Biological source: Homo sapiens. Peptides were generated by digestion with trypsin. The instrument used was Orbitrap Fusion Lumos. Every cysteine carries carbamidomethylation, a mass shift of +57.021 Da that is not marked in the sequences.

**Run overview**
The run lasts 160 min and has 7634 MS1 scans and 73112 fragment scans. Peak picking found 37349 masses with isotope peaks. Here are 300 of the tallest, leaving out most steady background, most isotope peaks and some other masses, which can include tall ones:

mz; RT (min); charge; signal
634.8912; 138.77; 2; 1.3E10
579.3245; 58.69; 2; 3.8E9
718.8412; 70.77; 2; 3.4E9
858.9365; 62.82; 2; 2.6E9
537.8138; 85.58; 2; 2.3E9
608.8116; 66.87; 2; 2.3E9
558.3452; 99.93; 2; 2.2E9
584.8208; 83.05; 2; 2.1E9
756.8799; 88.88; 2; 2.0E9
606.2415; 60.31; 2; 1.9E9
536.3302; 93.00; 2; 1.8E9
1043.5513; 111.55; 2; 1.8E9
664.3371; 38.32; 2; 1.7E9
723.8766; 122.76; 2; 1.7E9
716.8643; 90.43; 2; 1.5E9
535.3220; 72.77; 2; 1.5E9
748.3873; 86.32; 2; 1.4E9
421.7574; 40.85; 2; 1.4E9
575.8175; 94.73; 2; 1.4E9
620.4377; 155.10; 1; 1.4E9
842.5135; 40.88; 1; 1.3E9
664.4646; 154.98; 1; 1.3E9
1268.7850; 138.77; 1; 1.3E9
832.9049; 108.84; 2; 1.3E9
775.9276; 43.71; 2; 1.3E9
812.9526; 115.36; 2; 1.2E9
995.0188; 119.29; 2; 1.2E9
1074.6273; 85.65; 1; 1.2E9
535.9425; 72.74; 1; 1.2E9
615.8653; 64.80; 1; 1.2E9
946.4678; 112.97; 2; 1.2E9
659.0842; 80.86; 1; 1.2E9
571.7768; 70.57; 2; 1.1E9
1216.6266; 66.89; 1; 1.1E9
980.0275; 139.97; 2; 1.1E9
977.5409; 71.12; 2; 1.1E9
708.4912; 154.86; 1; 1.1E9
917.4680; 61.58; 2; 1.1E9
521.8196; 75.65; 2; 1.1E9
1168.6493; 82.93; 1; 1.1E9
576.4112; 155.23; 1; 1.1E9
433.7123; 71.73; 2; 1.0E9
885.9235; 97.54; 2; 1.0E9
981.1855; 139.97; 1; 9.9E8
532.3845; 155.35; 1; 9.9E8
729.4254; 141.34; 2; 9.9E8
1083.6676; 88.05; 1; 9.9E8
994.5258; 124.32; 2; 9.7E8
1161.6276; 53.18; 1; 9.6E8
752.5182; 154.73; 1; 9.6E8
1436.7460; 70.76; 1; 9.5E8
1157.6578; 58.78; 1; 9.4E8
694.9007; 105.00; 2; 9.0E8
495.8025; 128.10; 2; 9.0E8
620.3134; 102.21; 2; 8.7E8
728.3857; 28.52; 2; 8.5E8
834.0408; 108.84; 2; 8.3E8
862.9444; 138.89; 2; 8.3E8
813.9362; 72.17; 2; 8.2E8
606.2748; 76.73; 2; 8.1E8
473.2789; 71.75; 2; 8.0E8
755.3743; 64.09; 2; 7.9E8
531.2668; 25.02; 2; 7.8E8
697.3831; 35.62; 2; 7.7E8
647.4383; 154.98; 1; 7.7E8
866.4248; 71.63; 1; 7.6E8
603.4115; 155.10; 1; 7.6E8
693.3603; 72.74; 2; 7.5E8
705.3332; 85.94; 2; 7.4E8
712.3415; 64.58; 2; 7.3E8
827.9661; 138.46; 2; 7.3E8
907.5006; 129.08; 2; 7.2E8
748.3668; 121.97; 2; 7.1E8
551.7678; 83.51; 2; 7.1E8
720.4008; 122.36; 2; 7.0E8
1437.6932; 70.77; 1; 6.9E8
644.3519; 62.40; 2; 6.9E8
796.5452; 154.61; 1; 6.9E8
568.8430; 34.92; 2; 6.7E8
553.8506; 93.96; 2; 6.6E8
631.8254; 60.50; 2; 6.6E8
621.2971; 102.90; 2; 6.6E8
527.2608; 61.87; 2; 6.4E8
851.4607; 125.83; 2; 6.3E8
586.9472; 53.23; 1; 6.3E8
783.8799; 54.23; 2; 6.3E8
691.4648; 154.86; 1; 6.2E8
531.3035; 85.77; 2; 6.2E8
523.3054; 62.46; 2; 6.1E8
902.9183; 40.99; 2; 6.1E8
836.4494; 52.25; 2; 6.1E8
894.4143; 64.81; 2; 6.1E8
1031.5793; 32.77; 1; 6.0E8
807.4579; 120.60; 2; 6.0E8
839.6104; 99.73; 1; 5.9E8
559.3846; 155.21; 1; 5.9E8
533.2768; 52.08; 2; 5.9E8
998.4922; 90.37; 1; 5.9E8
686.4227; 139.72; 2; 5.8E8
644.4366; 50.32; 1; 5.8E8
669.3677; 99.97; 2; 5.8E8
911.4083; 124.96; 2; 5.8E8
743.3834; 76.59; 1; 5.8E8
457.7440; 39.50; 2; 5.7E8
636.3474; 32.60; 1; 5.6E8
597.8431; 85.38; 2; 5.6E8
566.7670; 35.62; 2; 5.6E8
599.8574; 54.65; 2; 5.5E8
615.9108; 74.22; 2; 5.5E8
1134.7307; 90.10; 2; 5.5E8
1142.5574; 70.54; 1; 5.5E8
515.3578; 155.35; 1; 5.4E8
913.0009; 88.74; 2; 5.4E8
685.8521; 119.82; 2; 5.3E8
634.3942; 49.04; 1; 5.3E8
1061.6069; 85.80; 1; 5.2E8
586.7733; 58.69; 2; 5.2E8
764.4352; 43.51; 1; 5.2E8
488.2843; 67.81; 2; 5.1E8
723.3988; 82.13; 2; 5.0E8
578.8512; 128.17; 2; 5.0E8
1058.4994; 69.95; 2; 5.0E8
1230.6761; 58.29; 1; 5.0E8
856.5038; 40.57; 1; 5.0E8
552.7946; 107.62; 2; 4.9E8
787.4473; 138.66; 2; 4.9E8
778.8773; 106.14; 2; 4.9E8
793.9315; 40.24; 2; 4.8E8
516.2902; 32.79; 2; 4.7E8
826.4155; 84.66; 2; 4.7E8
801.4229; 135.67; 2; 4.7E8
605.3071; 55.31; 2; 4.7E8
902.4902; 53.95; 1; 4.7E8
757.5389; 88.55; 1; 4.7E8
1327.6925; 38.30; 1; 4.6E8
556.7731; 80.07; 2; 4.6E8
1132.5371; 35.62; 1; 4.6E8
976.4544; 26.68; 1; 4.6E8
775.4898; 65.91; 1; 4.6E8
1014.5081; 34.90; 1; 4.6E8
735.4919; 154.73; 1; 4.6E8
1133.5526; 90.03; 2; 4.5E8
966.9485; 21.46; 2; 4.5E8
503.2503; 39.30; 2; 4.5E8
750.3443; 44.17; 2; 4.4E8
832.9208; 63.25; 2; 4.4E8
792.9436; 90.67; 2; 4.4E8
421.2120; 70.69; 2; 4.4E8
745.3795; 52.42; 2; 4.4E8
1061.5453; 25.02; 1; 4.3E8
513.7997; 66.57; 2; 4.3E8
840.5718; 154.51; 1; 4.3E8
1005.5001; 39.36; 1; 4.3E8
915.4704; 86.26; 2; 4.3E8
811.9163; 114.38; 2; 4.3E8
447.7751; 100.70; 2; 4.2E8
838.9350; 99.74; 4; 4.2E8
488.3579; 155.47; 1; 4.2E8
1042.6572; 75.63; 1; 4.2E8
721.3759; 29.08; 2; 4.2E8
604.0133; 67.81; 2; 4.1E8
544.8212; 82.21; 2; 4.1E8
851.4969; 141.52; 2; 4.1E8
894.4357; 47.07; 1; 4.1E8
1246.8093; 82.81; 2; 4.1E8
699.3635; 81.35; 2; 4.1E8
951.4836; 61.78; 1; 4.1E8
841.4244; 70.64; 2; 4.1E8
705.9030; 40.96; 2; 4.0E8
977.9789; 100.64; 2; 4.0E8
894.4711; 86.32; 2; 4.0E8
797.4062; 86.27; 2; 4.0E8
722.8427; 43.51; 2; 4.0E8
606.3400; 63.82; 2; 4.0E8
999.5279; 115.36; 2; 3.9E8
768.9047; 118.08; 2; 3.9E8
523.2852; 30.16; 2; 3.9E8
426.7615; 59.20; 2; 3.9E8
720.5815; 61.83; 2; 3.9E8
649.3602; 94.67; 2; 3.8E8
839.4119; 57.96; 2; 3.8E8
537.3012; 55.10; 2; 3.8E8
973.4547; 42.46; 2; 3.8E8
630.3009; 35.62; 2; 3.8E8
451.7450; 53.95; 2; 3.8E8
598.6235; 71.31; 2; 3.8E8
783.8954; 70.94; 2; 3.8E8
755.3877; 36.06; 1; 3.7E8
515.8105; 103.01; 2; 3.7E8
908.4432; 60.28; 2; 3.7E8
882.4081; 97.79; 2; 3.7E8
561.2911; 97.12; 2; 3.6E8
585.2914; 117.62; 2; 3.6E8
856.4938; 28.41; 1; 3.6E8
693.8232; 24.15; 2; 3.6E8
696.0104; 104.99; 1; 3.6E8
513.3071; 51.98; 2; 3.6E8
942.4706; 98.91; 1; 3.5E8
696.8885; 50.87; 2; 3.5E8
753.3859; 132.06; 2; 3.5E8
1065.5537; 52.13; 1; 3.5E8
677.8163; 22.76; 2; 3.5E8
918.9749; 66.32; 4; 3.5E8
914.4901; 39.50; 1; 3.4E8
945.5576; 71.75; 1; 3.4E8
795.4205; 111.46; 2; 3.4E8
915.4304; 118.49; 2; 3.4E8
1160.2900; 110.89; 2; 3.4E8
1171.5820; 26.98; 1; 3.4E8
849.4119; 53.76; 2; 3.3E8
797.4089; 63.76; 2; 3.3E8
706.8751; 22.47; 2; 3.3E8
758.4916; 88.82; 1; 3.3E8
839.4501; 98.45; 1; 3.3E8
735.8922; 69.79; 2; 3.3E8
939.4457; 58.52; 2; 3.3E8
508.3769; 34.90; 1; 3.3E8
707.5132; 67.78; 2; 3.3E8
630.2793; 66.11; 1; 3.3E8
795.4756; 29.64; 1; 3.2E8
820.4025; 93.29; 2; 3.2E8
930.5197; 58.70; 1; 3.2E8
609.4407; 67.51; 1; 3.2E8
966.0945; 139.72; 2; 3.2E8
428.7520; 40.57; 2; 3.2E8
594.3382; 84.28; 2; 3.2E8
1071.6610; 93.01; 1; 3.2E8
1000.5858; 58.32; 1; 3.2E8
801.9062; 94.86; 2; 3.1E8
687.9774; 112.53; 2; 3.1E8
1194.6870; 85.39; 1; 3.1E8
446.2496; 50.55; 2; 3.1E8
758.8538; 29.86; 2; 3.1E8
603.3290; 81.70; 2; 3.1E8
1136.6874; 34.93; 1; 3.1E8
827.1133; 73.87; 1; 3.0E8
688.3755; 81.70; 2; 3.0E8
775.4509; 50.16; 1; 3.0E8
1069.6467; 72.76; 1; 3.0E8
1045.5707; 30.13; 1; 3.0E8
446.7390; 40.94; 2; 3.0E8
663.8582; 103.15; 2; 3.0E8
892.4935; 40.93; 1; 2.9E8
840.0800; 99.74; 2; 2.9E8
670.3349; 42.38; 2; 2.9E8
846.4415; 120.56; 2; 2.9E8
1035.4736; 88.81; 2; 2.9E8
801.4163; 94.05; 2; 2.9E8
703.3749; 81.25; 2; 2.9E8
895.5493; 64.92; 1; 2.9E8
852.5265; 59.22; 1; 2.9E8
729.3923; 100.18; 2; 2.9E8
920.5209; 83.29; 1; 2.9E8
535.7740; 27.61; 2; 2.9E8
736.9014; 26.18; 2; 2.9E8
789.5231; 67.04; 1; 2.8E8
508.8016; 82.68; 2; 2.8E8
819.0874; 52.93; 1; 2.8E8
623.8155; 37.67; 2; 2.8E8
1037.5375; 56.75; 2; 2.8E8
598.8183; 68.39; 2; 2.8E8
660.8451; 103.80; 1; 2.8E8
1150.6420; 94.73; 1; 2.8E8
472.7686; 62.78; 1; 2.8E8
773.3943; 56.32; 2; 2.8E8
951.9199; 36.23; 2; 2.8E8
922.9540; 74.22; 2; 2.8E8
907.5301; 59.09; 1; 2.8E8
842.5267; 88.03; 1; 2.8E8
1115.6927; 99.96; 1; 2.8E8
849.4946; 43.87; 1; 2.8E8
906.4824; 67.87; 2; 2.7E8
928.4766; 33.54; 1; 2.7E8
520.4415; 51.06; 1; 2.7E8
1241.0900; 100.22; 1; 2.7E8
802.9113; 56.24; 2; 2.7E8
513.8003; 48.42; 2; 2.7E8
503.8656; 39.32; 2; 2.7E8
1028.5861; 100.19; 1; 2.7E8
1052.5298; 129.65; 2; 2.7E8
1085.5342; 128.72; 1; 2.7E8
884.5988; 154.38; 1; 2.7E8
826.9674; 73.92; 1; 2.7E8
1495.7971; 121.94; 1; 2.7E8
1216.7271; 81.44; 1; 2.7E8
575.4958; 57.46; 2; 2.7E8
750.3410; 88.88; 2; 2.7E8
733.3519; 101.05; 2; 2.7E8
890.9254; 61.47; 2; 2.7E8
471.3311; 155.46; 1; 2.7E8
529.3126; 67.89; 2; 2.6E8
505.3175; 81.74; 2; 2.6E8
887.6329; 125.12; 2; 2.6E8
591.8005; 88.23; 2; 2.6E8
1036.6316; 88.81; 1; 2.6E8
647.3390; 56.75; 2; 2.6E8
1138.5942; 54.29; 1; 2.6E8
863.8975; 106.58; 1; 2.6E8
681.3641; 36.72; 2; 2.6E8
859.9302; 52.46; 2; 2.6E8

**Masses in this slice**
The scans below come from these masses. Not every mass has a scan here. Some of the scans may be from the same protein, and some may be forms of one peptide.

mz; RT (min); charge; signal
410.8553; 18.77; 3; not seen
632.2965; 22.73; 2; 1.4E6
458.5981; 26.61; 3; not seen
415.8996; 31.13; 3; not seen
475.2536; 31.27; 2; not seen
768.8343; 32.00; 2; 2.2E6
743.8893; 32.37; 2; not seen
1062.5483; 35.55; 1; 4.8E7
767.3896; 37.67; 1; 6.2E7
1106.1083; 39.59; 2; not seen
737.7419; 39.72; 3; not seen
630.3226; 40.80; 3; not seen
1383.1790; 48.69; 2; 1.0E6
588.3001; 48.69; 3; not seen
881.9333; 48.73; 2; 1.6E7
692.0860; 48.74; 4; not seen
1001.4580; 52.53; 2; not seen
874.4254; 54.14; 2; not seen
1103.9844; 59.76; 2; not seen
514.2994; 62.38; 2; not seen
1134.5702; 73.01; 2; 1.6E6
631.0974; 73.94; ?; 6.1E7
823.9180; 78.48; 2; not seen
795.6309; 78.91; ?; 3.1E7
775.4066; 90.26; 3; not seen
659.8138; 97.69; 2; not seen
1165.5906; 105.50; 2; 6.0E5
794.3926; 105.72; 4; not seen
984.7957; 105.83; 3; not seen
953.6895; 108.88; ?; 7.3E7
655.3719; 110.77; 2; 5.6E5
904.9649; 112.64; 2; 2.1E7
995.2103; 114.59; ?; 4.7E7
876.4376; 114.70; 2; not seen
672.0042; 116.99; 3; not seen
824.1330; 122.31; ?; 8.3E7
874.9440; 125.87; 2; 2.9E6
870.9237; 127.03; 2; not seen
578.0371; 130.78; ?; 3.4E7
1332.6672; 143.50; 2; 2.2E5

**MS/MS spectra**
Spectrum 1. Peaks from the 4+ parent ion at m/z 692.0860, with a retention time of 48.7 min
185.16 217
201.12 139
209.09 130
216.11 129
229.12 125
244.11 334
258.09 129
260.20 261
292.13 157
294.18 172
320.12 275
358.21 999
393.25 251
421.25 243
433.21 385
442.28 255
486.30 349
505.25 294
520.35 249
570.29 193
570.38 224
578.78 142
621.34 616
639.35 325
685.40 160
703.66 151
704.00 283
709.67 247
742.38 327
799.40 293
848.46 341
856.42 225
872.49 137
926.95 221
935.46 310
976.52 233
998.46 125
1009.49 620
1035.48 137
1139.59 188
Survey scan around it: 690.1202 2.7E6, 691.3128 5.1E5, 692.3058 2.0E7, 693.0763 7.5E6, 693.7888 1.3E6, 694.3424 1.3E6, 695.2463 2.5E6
Matched peaks: b2-NH3 209.09, internal PC 258.09, y4 358.21, b4-NH3 421.25, y5 486.30, b6-H2O 621.34, b6 639.35, y20+++ 709.67, y14++ 742.38, y15++ 799.40, y16++ 856.42, y18-NH3++ 926.95, y18++ 935.46
Sequences that fit:
* QPIVSNPCGTNNGGCSHLCLIKPGGK (0.90)
Protein: Low-density lipoprotein receptor-related protein 2 (LRP2, P98164)
Probably co-isolated: GWYQYDKPLGR (2+, m/z 691.84): b2 244.11, y4 442.28, y5 570.38, y6 685.40, y8 976.52, y9 1139.59

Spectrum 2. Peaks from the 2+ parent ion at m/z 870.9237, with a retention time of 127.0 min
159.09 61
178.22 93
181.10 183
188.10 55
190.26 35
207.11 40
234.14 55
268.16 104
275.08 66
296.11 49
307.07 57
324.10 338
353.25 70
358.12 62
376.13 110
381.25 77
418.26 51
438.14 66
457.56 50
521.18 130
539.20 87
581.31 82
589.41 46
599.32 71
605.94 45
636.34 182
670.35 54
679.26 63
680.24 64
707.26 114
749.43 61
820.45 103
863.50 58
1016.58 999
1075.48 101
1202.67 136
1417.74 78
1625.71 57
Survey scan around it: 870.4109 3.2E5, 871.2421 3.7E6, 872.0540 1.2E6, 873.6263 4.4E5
Matched peaks: immonium W 159.09, y2 234.14, internal PVA 268.16, internal CN 275.08, a2 296.11, b2 324.10, internal CNT-H2O 358.12, internal CNT 376.13, internal PVAI 381.25, y4 418.26, b3 438.14, b4-H2O 521.18, b4 539.20, internal PVAISM 599.32, y6 636.34, b5-H2O 707.26, y7 749.43, y8 820.45, y10 1016.58, y11 1202.67, y13 1417.74
Sequences that fit:
* YCNTWPVAISMLASK (0.99)
Protein: Sorbitol dehydrogenase (SORD, Q00796)

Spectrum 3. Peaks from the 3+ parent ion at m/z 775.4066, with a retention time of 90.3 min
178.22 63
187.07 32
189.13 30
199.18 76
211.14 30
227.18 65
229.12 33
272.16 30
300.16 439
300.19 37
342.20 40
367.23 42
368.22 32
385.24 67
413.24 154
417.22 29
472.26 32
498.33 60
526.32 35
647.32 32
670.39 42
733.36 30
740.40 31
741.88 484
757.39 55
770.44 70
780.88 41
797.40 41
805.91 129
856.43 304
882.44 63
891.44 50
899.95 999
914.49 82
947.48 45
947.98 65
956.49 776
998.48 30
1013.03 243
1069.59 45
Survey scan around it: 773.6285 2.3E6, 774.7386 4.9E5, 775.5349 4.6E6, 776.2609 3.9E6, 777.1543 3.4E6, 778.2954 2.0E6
Matched peaks: b2 187.07, y1 189.13, internal LL-CO 199.18, internal PL 211.14, internal LL 227.18, internal DL 229.12, a3 272.16, b3 300.16, internal DLL 342.20, a4 385.24, b4 413.24, a5 498.33, b5 526.32, y13-NH3++ 733.36, y13++ 741.88, y6 770.44, y14-NH3++ 797.40, y14++ 805.91, y15++ 856.43, y16-NH3++ 891.44, y16++ 899.95, y8 914.49, b18++ 947.48, y17-NH3++ 947.98, y17++ 956.49, y18++ 1013.03
Sequences that fit:
* ADLLLSTQPGREEGSPLELER[Methyl] (0.60)
* ADLLLSTQPGREEGSPLELE[Methyl]R (0.20)
* ADLLLSTQPGREEGSPLE[Methyl]LER (0.10)
Protein: Amino acid transporter heavy chain SLC3A2 (SLC3A2, P08195)

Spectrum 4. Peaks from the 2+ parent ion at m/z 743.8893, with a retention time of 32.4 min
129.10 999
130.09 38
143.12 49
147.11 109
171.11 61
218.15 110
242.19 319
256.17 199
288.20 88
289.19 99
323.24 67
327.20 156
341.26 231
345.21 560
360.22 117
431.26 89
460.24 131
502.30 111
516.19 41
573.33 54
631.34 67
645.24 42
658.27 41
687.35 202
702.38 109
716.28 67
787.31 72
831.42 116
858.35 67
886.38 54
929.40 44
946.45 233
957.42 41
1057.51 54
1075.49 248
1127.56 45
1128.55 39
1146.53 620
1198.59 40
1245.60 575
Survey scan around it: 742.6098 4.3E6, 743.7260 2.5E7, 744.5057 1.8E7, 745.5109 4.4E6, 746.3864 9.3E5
Matched peaks: y1-H2O 129.10, y1-NH3 130.09, internal VA-CO 143.12, y1 147.11, internal VA 171.11, y2 218.15, b2 242.19, y3 289.19, b3-H2O 323.24, b3 341.26, y4 360.22, y5 431.26, y6 502.30, y7 631.34, y14++ 687.35, y8 702.38, y9 831.42, y10 946.45, y11 1075.49, b11 1127.56, y12 1146.53, b12 1198.59, y13 1245.60
Sequences that fit:
* IKVAEDEAEAAAAAK (0.99)
Protein: Amino acid transporter heavy chain SLC3A2 (SLC3A2, P08195)

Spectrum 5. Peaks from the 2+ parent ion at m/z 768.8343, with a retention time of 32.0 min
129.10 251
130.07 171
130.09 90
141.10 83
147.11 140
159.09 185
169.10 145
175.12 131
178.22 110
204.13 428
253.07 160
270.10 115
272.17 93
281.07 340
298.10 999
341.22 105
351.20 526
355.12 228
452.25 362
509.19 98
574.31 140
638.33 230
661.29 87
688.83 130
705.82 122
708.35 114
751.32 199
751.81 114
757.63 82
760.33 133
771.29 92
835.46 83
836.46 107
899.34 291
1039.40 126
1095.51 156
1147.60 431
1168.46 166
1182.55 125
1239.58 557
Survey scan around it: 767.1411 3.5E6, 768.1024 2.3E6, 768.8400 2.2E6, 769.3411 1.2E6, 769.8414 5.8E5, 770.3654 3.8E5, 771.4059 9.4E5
Matched peaks: y1-H2O 129.10, y1-NH3 130.09, y1 147.11, immonium W 159.09, y2 204.13, a2 270.10, b2 298.10, y3 351.20, b3 355.12, y4 452.25, y5 638.33, precursor-NH3++ 760.33, b8 771.29, b9 899.34, y10 1095.51, b11-H2O 1168.46, y11 1182.55, y12 1239.58
Sequences that fit:
* CHGSGGSQQWTFGK (0.99)
Protein: Polypeptide N-acetylgalactosaminyltransferase 11 (GALNT11, Q8NCW6)

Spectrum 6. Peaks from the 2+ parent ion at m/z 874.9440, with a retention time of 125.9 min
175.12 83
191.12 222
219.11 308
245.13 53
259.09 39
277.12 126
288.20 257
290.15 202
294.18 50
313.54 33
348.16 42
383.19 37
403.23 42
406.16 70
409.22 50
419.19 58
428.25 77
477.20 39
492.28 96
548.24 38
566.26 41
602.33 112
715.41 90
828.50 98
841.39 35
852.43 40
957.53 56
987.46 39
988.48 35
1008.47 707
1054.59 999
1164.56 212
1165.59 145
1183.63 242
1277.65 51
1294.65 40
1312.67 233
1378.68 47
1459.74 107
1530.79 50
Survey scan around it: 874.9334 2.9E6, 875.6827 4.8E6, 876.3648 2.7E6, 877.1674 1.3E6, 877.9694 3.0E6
Matched peaks: y1 175.12, a2 191.12, b2 219.11, internal EE 259.09, internal FE 277.12, y2 288.20, b3 290.15, internal AFE 348.16, y3 403.23, internal FEE 406.16, internal AAFE 419.19, internal AFEE 477.20, b5-H2O 548.24, b5 566.26, y5 602.33, y6 715.41, y7 828.50, y8 957.53, y9 1054.59, y10 1183.63, y11-H2O 1294.65, y11 1312.67, y12 1459.74
Sequences that fit:
* FAAFEEPELLAQDIR (0.99)
Protein: Epoxide hydrolase 1 (EPHX1, P07099)

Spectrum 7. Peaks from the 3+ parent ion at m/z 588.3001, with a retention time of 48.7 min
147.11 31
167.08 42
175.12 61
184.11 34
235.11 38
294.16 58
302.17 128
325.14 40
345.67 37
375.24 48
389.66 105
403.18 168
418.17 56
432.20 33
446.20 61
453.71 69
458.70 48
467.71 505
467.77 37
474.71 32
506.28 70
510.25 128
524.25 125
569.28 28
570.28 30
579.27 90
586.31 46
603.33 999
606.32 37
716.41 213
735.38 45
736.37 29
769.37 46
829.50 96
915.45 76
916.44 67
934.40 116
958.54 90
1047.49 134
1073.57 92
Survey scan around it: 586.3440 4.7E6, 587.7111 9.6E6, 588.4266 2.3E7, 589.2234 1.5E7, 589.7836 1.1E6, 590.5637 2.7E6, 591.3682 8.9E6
Matched peaks: y1 175.12, b3 294.16, y5++ 302.17, b7++ 345.67, y3 375.24, b8++ 403.18, b9-H2O++ 458.70, b9++ 467.71, y4 506.28, b10++ 524.25, y5-NH3 586.31, y5 603.33, y6 716.41, y13++ 735.38, y7 829.50, b9 934.40, y8 958.54, b10 1047.49, y9 1073.57
Sequences that fit:
* VGHSTAHDEIIPMSIR (0.99)
Protein: Malectin (MLEC, Q14165)

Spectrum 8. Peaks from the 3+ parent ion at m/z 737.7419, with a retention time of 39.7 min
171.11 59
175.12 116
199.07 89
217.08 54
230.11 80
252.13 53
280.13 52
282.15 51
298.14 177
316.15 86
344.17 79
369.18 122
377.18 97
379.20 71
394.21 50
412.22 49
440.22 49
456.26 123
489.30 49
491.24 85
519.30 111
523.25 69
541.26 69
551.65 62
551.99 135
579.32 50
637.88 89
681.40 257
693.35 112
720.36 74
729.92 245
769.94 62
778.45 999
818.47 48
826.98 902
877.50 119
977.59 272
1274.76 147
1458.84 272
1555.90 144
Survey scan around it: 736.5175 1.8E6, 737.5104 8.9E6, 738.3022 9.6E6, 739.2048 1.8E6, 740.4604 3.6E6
Matched peaks: internal VA 171.11, y1 175.12, b2-H2O 199.07, b2 217.08, internal PPS 282.15, b3-H2O 298.14, b3 316.15, b4-H2O 369.18, internal PPPS 379.20, b5-H2O 440.22, y4 456.26, y9++ 489.30, b6-H2O 541.26, y12++ 637.88, y6 681.40, y14++ 729.92, y15-NH3++ 769.94, y15++ 778.45, y16++ 826.98, y17++ 877.50, y9 977.59, y12 1274.76, y14 1458.84, y15 1555.90
Sequences that fit:
* ESVAATPPPSPSLPAKPKPPSR (0.99)
Protein: Low-density lipoprotein receptor-related protein 2 (LRP2, P98164)

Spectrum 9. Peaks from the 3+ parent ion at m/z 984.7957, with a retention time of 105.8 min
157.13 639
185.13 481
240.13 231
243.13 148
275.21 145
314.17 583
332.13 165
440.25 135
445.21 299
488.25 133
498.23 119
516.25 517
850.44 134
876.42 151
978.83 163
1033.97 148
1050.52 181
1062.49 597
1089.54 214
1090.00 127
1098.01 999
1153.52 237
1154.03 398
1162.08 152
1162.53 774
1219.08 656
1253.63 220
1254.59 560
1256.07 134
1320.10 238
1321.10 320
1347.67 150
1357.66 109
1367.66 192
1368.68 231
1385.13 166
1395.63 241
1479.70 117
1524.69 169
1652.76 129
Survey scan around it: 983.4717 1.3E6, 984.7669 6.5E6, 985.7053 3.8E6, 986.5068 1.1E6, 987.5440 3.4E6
Matched peaks: a2 157.13, b2 185.13, internal LE 243.13, b3 314.17, internal EMA 332.13, b4 445.21, b5-H2O 498.23, b5 516.25, y14++ 876.42, y17++ 1033.97, y8 1050.52, y18++ 1062.49, y19++ 1098.01, y20-H2O++ 1153.52, y20-NH3++ 1154.03, y20++ 1162.53, y21++ 1219.08, y22++ 1254.59, y23++ 1320.10, b24-H2O++ 1321.10, y11 1395.63, y12 1524.69, y13 1652.76
Sequences that fit:
* ALEMAIEAGAEDVKETEDEEERNVFK (0.99)
Protein: Translational activator of cytochrome c oxidase 1 (TACO1, Q9BSH4)

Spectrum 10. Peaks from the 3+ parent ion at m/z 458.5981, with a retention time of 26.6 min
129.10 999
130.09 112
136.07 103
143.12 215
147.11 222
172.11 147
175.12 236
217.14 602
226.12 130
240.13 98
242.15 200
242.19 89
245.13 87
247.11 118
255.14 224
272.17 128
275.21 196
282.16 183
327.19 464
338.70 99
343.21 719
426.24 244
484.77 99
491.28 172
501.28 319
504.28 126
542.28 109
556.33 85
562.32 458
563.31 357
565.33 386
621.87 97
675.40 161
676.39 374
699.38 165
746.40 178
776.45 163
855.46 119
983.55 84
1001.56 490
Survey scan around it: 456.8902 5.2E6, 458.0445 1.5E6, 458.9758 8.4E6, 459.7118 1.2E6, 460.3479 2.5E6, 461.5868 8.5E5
Matched peaks: y1-H2O 129.10, y1-NH3 130.09, y1 147.11, a2 217.14, b2 245.13, y2 275.21, y4 491.28, y9++ 501.28, y10-H2O++ 556.33, y5 562.32, y10++ 565.33, y11++ 621.87, y6 675.40, b6 699.38, y7 776.45, y9-H2O 983.55, y9 1001.56
Sequences that fit:
* MIKPQTLASEKK (0.99)
Protein: Peroxiredoxin-like 2A (PRXL2A, Q9BRX8)

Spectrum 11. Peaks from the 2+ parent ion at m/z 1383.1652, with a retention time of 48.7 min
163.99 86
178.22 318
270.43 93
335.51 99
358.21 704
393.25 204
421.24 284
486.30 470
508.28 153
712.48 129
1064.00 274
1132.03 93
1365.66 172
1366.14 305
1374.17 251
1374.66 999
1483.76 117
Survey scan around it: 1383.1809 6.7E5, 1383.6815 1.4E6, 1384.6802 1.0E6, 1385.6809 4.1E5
Matched peaks: y4 358.21, b4-NH3 421.24, y5 486.30, b5-NH3 508.28, y7 712.48, y20++ 1064.00, precursor-H2O++ 1374.17, precursor-NH3++ 1374.66, y14 1483.76
Sequences that fit:
* QPIVSNPCGTNNGGCSHLCLIKPGGK (0.60)
* none of these (0.40)
Protein: Low-density lipoprotein receptor-related protein 2 (LRP2, P98164), if the peptide is right

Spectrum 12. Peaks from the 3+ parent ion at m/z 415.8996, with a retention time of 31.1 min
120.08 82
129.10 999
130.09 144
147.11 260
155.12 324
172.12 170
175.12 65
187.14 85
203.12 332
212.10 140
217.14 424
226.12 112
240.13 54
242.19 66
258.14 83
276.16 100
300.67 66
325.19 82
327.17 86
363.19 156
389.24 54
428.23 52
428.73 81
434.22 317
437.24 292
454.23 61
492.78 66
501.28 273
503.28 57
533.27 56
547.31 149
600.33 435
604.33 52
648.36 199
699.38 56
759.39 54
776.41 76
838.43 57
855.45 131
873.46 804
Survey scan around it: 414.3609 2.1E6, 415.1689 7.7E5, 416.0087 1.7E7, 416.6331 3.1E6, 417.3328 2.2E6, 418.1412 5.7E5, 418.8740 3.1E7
Compared with scan 10, this peptide measures about 128.10 Da lighter. Recurring here: scan 10's b6 and y1. Shifted by that mass: scan 10's y4 to 363.19 (y3 here), y5 to 434.22 (y4 here), y6 to 547.31 (y5 here), y7 to 648.36 (y6 here), y9 to 873.46 (y8 here).
Matched peaks: y1-H2O 129.10, y1-NH3 130.09, y1 147.11, a2 217.14, internal PQ 226.12, internal IK 242.19, y2-H2O 258.14, y2 276.16, internal PQT 327.17, y3 363.19, y8-H2O++ 428.23, y8-NH3++ 428.73, y4 434.22, y8++ 437.24, y9-NH3++ 492.78, y9++ 501.28, y5 547.31, y6 648.36, b6 699.38, y7-NH3 759.39, y7 776.41, y8-H2O 855.45, y8 873.46
Sequences that fit:
* MIKPQTLASEK (0.99)
Protein: Peroxiredoxin-like 2A (PRXL2A, Q9BRX8)

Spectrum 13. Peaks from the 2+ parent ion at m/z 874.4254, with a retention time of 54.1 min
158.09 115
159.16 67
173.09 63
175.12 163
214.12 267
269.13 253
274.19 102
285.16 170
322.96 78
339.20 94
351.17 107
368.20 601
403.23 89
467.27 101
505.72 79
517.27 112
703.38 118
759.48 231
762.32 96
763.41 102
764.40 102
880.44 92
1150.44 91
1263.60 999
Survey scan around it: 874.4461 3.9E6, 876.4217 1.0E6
Matched peaks: internal AT 173.09, b2 214.12, b3 285.16, b4-H2O 368.20, y4 403.23, b5-H2O 467.27, y5 517.27, y7 703.38, y12 1263.60
Sequences that fit:
* VNATVPSNMMSVNGQAK (0.90)
Protein: Golgi resident protein GCP60 (ACBD3, Q9H3P7)

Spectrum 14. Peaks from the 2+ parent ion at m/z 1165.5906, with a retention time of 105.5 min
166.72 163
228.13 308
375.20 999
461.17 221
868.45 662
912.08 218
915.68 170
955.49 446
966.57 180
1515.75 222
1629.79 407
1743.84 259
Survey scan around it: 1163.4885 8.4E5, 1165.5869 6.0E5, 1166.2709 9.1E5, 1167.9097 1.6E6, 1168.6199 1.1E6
Matched peaks: b2 228.13, b3 375.20, y8 868.45, y9 955.49, y15 1515.75, y16 1629.79, y17 1743.84
Sequences that fit:
* INFLVNNGGGQ[Deamidated]FLSPAEHISSK (0.45)
* INFLVNN[Deamidated]GGGQFLSPAEHISSK (0.35)
* INFLVN[Deamidated]NGGGQFLSPAEHISSK (0.05)
* none of these (0.15)
Protein: Peroxisomal trans-2-enoyl-CoA reductase (PECR, Q9BY49)

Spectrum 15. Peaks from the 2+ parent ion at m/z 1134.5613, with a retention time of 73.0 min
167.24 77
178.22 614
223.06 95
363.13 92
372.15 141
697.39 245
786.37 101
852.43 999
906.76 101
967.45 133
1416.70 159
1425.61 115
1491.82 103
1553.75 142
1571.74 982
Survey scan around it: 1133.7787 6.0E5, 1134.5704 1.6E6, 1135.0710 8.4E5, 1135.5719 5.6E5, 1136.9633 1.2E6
Matched peaks: internal QEN 372.15, b6 697.39, y13++ 786.37, y7 852.43, y8 967.45, b12 1416.70, b14-NH3 1553.75, y13 1571.74
Sequences that fit:
* LLQENVPSYEKDPGFEQFK (0.60)
* none of these (0.40)
Protein: GPI ethanolamine phosphate transferase 2, catalytic subunit (PIGG, Q5H8A4), if the peptide is right

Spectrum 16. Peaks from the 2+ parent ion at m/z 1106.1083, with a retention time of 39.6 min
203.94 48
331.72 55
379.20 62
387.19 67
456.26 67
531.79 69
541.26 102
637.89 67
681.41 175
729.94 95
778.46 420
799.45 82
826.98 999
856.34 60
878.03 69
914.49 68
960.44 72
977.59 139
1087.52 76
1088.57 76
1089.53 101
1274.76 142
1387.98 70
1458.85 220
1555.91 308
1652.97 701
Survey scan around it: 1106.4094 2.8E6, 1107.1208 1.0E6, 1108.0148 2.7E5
The same neutral mass as scan 8, in a different charge state and at about the same time. Recurring here: scan 8's y9, y12, y12++, y14, y14++, y15, y15++ and y16++.
Matched peaks: internal PPPS 379.20, b4 387.19, y4 456.26, b6-H2O 541.26, y12++ 637.89, y6 681.41, y14++ 729.94, y15++ 778.46, y16++ 826.98, y9 977.59, y12 1274.76, y14 1458.85, y15 1555.91, y16 1652.97
Sequences that fit:
* ESVAATPPPSPSLPAKPKPPSR (0.90)
Protein: Low-density lipoprotein receptor-related protein 2 (LRP2, P98164)

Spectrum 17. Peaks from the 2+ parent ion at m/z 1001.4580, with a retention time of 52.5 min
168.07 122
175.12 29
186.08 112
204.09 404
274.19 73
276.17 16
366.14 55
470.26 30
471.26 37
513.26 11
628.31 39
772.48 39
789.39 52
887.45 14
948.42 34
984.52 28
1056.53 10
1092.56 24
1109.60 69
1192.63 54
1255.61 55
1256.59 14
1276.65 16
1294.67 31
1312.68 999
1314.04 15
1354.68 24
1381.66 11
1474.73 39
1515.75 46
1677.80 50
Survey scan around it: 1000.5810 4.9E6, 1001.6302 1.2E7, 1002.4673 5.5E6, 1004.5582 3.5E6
Matched peaks: HexNAc-2H2O 168.07, y1 175.12, HexNAc-H2O 186.08, HexNAc 204.09, y2 276.17, HexHexNAc 366.14, y4-H2O 471.26, Y0 1109.60, Y1 1312.68, Y2 1515.75, Y3 1677.80
Sequences that fit:
* GSLSYLN[Glycan:HexNAc2Hex3]VTR (0.90)
Protein: Cathepsin D (CTSD, P07339)

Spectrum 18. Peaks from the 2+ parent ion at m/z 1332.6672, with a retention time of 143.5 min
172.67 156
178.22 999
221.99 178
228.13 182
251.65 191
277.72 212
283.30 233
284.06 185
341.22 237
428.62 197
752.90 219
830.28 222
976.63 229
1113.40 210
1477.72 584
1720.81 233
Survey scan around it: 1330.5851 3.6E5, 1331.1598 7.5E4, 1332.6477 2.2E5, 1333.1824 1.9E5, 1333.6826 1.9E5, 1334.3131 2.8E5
Matched peaks: b2 228.13, b3 341.22, y13 1477.72, y15 1720.81
Sequences that fit:
* NILVFEDLGWPTGLSIDYLNNDR (0.60)
* none of these (0.40)
Protein: Low-density lipoprotein receptor-related protein 2 (LRP2, P98164), if the peptide is right

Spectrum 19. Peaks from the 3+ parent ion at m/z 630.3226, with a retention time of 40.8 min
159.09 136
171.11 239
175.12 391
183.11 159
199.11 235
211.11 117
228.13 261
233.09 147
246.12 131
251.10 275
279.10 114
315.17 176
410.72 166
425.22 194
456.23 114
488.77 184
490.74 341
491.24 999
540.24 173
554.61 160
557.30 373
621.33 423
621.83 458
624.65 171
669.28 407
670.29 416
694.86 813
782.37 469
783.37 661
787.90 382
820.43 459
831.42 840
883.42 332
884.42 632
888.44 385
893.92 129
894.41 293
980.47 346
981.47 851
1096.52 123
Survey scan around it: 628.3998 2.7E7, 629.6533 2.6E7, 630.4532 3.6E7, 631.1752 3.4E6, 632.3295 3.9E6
Matched peaks: immonium W 159.09, y1 175.12, b2-NH3 211.11, b2 228.13, b3 315.17, y8++ 410.72, y9++ 488.77, y14+++ 554.61, y10++ 557.30, y11++ 621.33, y11++ 13C 621.83, precursor-NH3+++ 624.65, y12++ 694.86, y13++ 787.90, y8 820.43, y14++ 831.42, y15++ 888.44
Sequences that fit:
* LNSWFQHRPPGAPPER (0.99)
Protein: Mannosyl-oligosaccharide glucosidase (MOGS, Q13724)

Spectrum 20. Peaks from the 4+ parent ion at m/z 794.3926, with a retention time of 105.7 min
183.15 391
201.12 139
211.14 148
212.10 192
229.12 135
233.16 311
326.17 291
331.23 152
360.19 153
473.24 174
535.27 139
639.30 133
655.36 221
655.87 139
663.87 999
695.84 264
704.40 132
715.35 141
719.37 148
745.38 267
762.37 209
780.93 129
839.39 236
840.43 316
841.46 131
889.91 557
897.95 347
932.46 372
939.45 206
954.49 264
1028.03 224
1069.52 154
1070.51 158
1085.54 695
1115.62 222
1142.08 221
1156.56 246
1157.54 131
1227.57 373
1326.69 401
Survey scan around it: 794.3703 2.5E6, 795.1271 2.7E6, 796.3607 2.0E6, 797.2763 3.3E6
Matched peaks: a2 201.12, b2 229.12, y3 360.19, y10++ 535.27, y7 762.37, y15++ 839.39, y16++ 889.91, y9 932.46, y17++ 939.45, y10 1069.52, y11 1156.56
Sequences that fit:
* IDQKPLPTTDSTVTSTFWSHGLAEMAGQR (0.90)
Protein: PH domain leucine-rich repeat-containing protein phosphatase 2 (PHLPP2, Q6ZVD8)

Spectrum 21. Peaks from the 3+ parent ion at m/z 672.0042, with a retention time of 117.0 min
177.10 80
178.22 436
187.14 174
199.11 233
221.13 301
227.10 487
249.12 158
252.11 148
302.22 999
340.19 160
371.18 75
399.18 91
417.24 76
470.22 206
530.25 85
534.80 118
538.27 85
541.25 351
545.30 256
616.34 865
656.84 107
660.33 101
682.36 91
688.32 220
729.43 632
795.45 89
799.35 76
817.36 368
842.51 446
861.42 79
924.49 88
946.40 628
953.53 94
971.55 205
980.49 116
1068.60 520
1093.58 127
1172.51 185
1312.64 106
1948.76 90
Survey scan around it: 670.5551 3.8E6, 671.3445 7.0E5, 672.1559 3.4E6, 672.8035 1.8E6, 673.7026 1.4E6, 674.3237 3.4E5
Matched peaks: internal EP-CO 199.11, internal EP 227.10, b3 252.11, y2 302.22, internal PEL 340.19, a4 371.18, b4 399.18, y3 417.24, b5 470.22, y9++ 534.80, b6 541.25, y4 545.30, y5 616.34, a7 660.33, b7 688.32, y6 729.43, b8-H2O 799.35, b8 817.36, y7 842.51, b9 946.40, y8-H2O 953.53, y8 971.55, y9 1068.60, b11 1172.51
Sequences that fit:
* GGHFAAFEEPELLAQDIR[Methyl] (0.85)
* none of these (0.15)
Protein: Epoxide hydrolase 1 (EPHX1, P07099)

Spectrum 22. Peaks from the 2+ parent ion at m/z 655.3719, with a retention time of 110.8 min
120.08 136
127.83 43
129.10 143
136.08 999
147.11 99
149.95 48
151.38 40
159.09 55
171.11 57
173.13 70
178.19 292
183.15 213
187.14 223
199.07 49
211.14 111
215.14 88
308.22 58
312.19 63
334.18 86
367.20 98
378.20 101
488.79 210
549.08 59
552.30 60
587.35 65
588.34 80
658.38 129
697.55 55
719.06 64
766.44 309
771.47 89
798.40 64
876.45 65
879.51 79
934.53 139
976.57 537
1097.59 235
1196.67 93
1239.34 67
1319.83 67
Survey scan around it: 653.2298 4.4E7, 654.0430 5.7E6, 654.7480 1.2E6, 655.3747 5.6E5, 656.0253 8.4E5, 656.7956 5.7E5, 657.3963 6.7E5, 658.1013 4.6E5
Matched peaks: y1-H2O 129.10, immonium Y 136.08, y1 147.11, b2 171.11, internal PI-CO 183.15, internal IT-CO 187.14, internal PI 211.14, internal IT 215.14, internal PIT 312.19, b3 334.18, internal TLY 378.20, y8++ 488.79, y4 552.30, internal PITLY 588.34, y6 766.44, y7 879.51, y8 976.57, y10 1196.67
Sequences that fit:
* IGYPITLYLEK (0.75)
* LGYPITLYLEK (0.25)
Protein: Heat shock protein HSP 90-beta (HSP90AB1, P08238) (or a close relative)

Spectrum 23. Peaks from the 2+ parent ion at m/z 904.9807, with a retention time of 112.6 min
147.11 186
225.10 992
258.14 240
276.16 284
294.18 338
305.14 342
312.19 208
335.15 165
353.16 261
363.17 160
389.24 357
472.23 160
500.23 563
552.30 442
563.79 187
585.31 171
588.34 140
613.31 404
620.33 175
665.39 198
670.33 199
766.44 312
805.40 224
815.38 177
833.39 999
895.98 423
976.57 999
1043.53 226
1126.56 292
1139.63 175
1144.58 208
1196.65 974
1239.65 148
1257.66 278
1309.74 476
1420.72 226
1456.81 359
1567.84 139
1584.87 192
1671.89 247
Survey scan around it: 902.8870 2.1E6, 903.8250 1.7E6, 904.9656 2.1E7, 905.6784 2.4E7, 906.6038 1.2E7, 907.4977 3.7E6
Matched peaks: y1 147.11, b2 225.10, y2-H2O 258.14, y2 276.16, internal PIT-H2O 294.18, internal PIT 312.19, b3-H2O 335.15, b3 353.16, internal SQF 363.17, y3 389.24, a4 472.23, b4 500.23, y4 552.30, b10-H2O++ 563.79, a5 585.31, internal PITLY 588.34, b5 613.31, b11-H2O++ 620.33, y5 665.39, b6 670.33, y6 766.44, a7 805.40, b7-H2O 815.38, b7 833.39, precursor-H2O++ 895.98, y8 976.57, b9 1043.53, b10-H2O 1126.56, y9 1139.63, b10 1144.58, y10 1196.65, b11-H2O 1239.65, b11 1257.66, y11 1309.74, b12 1420.72, y12 1456.81, y13-NH3 1567.84, y13 1584.87, y14 1671.89
Sequences that fit:
* HSQFIGYPITLYLEK (0.50)
* HSQFLGYPITLYLEK (0.50)
Protein: Heat shock protein HSP 90-beta (HSP90AB1, P08238) (or a close relative)

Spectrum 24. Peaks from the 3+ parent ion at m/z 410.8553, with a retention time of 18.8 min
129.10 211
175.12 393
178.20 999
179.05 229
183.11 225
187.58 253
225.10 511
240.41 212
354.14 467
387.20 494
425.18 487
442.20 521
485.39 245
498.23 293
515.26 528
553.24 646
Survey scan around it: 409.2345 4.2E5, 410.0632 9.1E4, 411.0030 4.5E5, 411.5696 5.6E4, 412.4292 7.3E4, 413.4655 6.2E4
Matched peaks: y1 175.12, b2 225.10, b3 354.14, y3-CH4SO 387.20, b4 425.18, y4-CH4SO 515.26, b5 553.24
Sequences that fit:
* SHEAQVQEM[Oxidation]R (0.99)
Protein: Myosin-11 (MYH11, P35749)

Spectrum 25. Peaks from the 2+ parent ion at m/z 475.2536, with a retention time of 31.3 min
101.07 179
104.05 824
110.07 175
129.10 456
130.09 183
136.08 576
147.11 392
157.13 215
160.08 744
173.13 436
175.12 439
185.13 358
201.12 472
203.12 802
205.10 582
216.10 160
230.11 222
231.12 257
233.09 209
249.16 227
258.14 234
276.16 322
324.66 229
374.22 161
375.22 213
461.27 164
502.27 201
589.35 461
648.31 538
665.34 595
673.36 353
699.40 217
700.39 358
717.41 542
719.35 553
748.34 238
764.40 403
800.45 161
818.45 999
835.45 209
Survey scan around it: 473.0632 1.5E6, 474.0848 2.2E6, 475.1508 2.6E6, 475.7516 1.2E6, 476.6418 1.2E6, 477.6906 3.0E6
Matched peaks: immonium Q 101.07, immonium M 104.05, y1-H2O 129.10, y1-NH3 130.09, y1 147.11, a2 205.10, b2 233.09, y2-H2O 258.14, y2 276.16, y3 375.22, y5 589.35, y6-H2O 699.40, y6-NH3 700.39, y6 717.41, y7-H2O 800.45, y7 818.45
Sequences that fit:
* MTQLTVEK (0.99)
Protein: NBAS subunit of NRZ tethering complex (NBAS, A2RRP1)
Probably co-isolated: LAVYQAGAR (2+, m/z 474.77): y1 175.12, b2 185.13, y4 374.22, y5 502.27, y6 665.34, y7 764.40

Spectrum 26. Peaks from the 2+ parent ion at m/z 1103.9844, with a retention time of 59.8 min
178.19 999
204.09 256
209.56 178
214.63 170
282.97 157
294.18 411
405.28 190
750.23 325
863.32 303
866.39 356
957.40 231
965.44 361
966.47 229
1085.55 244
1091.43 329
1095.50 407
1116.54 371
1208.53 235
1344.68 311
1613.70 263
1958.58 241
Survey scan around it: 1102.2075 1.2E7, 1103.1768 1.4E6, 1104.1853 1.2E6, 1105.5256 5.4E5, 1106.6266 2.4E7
Matched peaks: y2 294.18, b5 750.23, b6 863.32, y7 866.39, b15++ 957.40, b8 1091.43, y9 1116.54, y11 1344.68
Sequences that fit:
* YCCEHLLDHITNNQDFK (0.90)
Protein: Protein phosphatase 1A (PPM1A, P35813)

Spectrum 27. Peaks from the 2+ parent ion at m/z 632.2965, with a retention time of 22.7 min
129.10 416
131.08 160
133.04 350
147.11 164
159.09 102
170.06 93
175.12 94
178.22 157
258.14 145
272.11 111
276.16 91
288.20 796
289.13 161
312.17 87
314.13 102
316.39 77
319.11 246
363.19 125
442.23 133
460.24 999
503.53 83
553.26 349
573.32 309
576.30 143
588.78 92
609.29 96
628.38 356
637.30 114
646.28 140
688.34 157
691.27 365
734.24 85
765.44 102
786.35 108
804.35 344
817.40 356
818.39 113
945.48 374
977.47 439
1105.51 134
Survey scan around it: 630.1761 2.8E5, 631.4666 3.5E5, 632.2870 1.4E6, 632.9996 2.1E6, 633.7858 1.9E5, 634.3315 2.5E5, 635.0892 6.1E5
Matched peaks: y1-H2O 129.10, a2 131.08, immonium C(cam) 133.04, y1 147.11, y2-H2O 258.14, y2 276.16, internal CK 289.13, internal PSE 314.13, b3 319.11, y3 363.19, y4-H2O 442.23, y4 460.24, y9++ 553.26, y5 573.32, y10++ 588.78, y6 688.34, b6 691.27, b7-H2O 786.35, b7 804.35, y7 817.40, y8 945.48, y9 1105.51
Sequences that fit:
* SACKEDIPSEK (0.99)
Protein: Astrocytic phosphoprotein PEA-15 (PEA15, Q15121)

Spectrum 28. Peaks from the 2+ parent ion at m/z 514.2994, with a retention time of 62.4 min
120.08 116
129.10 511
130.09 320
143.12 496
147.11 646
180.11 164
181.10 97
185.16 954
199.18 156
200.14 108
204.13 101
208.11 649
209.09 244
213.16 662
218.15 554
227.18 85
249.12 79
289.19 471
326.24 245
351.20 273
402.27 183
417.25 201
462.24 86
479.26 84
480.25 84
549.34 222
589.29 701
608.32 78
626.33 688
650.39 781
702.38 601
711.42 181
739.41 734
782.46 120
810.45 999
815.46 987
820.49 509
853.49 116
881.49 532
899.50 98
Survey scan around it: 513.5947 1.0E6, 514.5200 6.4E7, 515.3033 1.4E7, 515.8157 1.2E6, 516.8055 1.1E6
Matched peaks: no ion series assigned
Sequences that fit: not identified

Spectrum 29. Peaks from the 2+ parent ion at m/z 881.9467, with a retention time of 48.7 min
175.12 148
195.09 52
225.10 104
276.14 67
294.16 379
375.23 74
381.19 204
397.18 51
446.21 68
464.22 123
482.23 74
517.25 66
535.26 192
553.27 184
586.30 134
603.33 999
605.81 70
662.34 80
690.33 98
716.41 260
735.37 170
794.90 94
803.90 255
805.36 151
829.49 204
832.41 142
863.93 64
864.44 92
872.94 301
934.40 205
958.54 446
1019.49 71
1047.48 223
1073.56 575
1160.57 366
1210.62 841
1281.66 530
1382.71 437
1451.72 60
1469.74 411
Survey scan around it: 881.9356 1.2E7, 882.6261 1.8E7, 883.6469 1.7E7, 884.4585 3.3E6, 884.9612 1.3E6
The same neutral mass as scan 7, at another charge and at about the same time. Shared peaks include that scan's y1, y3, y5, y6, y7, y8, y9 and y13++.
Matched peaks: y1 175.12, internal GH 195.09, internal HS 225.10, b3-H2O 276.14, b3 294.16, y3 375.23, b4 381.19, internal HSTA 397.18, b5-H2O 464.22, b5 482.23, b6-H2O 535.26, b6 553.27, y5-NH3 586.30, y5 603.33, y10++ 605.81, a7 662.34, b7 690.33, y6 716.41, y13++ 735.37, b15++ 794.90, y14++ 803.90, b8 805.36, y7 829.49, y15++ 832.41, precursor-H2O++ 872.94, b9 934.40, y8 958.54, a10 1019.49, b10 1047.48, y9 1073.56, b11 1160.57, y10 1210.62, y11 1281.66, y12 1382.71, y13-H2O 1451.72, y13 1469.74
Sequences that fit:
* VGHSTAHDEIIPMSIR (0.99)
Protein: Malectin (MLEC, Q14165)

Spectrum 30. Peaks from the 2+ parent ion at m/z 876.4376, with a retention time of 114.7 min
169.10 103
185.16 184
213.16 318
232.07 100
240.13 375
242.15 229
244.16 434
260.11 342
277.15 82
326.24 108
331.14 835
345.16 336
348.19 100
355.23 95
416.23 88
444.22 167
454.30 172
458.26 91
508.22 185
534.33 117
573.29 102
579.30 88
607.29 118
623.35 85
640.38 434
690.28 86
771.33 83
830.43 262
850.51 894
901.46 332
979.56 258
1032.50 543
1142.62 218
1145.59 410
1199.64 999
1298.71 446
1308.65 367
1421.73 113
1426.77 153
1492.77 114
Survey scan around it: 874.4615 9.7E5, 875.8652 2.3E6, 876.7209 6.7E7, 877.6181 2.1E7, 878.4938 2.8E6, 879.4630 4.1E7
Matched peaks: internal CA 232.07, y2 244.16, b2 260.11, internal LY 277.15, b3 331.14, internal CAL 345.16, internal ALY 348.19, a4 416.23, b4 444.22, y4 458.26, internal CALY 508.22, y5 573.29, a5 579.30, b5 607.29, y8 830.43, y9 901.46, y10 1032.50, y11 1145.59, y12 1308.65, y13 1421.73, y14 1492.77
Sequences that fit:
* VCALYIMAGTVDDVPK (0.99)
Protein: Malectin (MLEC, Q14165)
Probably co-isolated: VLIQVGYEPLPPTIGR (2+, m/z 876.50): b2 213.16, b3 326.24, b4 454.30, y6 640.38, y8 850.51, y9 979.56, y10 1142.62, y11 1199.64, y12 1298.71, y13 1426.77

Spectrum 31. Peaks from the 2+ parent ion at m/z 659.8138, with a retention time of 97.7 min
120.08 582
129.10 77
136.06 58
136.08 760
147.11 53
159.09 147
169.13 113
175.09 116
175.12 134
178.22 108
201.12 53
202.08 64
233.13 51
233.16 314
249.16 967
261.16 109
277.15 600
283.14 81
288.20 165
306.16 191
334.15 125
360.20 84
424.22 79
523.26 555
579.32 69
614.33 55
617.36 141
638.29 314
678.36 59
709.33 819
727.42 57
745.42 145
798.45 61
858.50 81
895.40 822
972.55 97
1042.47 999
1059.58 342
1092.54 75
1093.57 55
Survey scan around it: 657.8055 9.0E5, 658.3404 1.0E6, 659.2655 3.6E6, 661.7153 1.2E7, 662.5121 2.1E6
Matched peaks: immonium F 120.08, immonium Y 136.08, immonium W 159.09, y1 175.12, internal LF-CO 233.16, a2 249.16, internal LF 261.16, b2 277.15, internal FW-CO 306.16, internal FW 334.15, y3 360.20, b3 424.22, y4 523.26, y5 638.29, y6 709.33, y7 895.40, y8 1042.47
Sequences that fit:
* YLFWADYGQR (0.99)
Protein: Low-density lipoprotein receptor-related protein 2 (LRP2, P98164)

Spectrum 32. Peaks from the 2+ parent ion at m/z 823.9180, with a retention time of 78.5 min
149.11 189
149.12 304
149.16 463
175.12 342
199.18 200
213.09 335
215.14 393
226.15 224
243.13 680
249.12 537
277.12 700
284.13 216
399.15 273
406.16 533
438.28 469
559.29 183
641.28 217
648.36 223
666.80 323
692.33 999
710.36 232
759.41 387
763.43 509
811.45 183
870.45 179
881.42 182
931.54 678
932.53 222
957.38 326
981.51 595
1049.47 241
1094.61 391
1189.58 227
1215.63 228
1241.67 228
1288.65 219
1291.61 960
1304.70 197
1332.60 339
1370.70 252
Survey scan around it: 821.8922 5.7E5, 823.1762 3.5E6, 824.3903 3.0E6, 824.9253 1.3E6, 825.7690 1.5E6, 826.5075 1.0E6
Matched peaks: a2 249.12, b2 277.12, b3 406.16, y5 648.36, y8 931.54, y9 1094.61, y10 1241.67, y11 1370.70
Sequences that fit:
* FEEFYGLLQHVHK (0.90)
Protein: Partitioning defective 6 homolog beta (PARD6B, Q9BYG5)

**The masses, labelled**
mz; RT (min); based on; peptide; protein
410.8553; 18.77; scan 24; SHEAQVQEM[Oxidation]R; MYH11
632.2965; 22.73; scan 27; SACKEDIPSEK; PEA15
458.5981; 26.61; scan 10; MIKPQTLASEKK; PRXL2A
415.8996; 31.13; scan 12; MIKPQTLASEK; PRXL2A
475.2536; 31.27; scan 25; MTQLTVEK; NBAS
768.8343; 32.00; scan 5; CHGSGGSQQWTFGK; GALNT11
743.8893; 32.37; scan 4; IKVAEDEAEAAAAAK; SLC3A2
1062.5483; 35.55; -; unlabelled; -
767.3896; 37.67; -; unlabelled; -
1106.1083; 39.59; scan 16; ESVAATPPPSPSLPAKPKPPSR; LRP2
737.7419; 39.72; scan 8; ESVAATPPPSPSLPAKPKPPSR; LRP2
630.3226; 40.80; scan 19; LNSWFQHRPPGAPPER; MOGS
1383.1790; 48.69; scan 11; QPIVSNPCGTNNGGCSHLCLIKPGGK (uncertain); LRP2, if the peptide is right
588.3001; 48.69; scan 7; VGHSTAHDEIIPMSIR; MLEC
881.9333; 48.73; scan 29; VGHSTAHDEIIPMSIR; MLEC
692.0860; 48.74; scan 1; QPIVSNPCGTNNGGCSHLCLIKPGGK; LRP2
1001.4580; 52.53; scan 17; GSLSYLN[Glycan:HexNAc2Hex3]VTR; CTSD
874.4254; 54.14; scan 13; VNATVPSNMMSVNGQAK; ACBD3
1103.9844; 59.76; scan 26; YCCEHLLDHITNNQDFK; PPM1A
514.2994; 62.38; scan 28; unlabelled; -
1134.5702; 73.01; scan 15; LLQENVPSYEKDPGFEQFK (uncertain); PIGG, if the peptide is right
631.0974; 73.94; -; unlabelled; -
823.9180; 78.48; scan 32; FEEFYGLLQHVHK; PARD6B
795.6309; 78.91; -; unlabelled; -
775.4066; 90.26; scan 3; ADLLLSTQPGREEGSPLELER[Methyl] (site uncertain); SLC3A2
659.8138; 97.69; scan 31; YLFWADYGQR; LRP2
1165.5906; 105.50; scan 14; INFLVNNGGGQ[Deamidated]FLSPAEHISSK (site uncertain); PECR
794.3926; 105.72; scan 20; IDQKPLPTTDSTVTSTFWSHGLAEMAGQR; PHLPP2
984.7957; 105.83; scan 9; ALEMAIEAGAEDVKETEDEEERNVFK; TACO1
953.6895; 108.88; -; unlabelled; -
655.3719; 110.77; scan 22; IGYPITLYLEK (I or L uncertain); HSP90AB1 (or a close relative)
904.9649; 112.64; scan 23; HSQFIGYPITLYLEK (I or L uncertain); HSP90AB1 (or a close relative)
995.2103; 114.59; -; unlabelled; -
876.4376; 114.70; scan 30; VCALYIMAGTVDDVPK; MLEC
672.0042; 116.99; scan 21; GGHFAAFEEPELLAQDIR[Methyl]; EPHX1
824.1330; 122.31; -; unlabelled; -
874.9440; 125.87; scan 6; FAAFEEPELLAQDIR; EPHX1
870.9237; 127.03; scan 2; YCNTWPVAISMLASK; SORD
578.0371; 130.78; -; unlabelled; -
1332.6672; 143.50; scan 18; NILVFEDLGWPTGLSIDYLNNDR (uncertain); LRP2, if the peptide is right

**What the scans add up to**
- Scans 1, 8, 16 and 31: 3 peptides of Low-density lipoprotein receptor-related protein 2 (LRP2, P98164). These scans cover residues 2203-2212, 3462-3487 and 4607-4628 of its 4655 residues. Scans 11 and 18 may belong here too.
- Scans 3 and 4: 2 peptides of Amino acid transporter heavy chain SLC3A2 (SLC3A2, P08195). These scans cover residues 146-160 and 593-613 of its 630 residues.
- Scans 6 and 21: 2 peptides of Epoxide hydrolase 1 (EPHX1, P07099). These scans cover residues 429-446 of its 455 residues.
- Scans 7, 29 and 30: 2 peptides of Malectin (MLEC, Q14165). These scans cover residues 159-174 and 205-220 of its 292 residues.
- Scans 10 and 12: 2 peptides of Peroxiredoxin-like 2A (PRXL2A, Q9BRX8). These scans cover residues 218-229 of its 229 residues.
- Scans 22 and 23: 2 peptides of Heat shock protein HSP 90-beta (HSP90AB1, P08238). These scans cover residues 205-219 of its 724 residues. Each could also come from a close relative.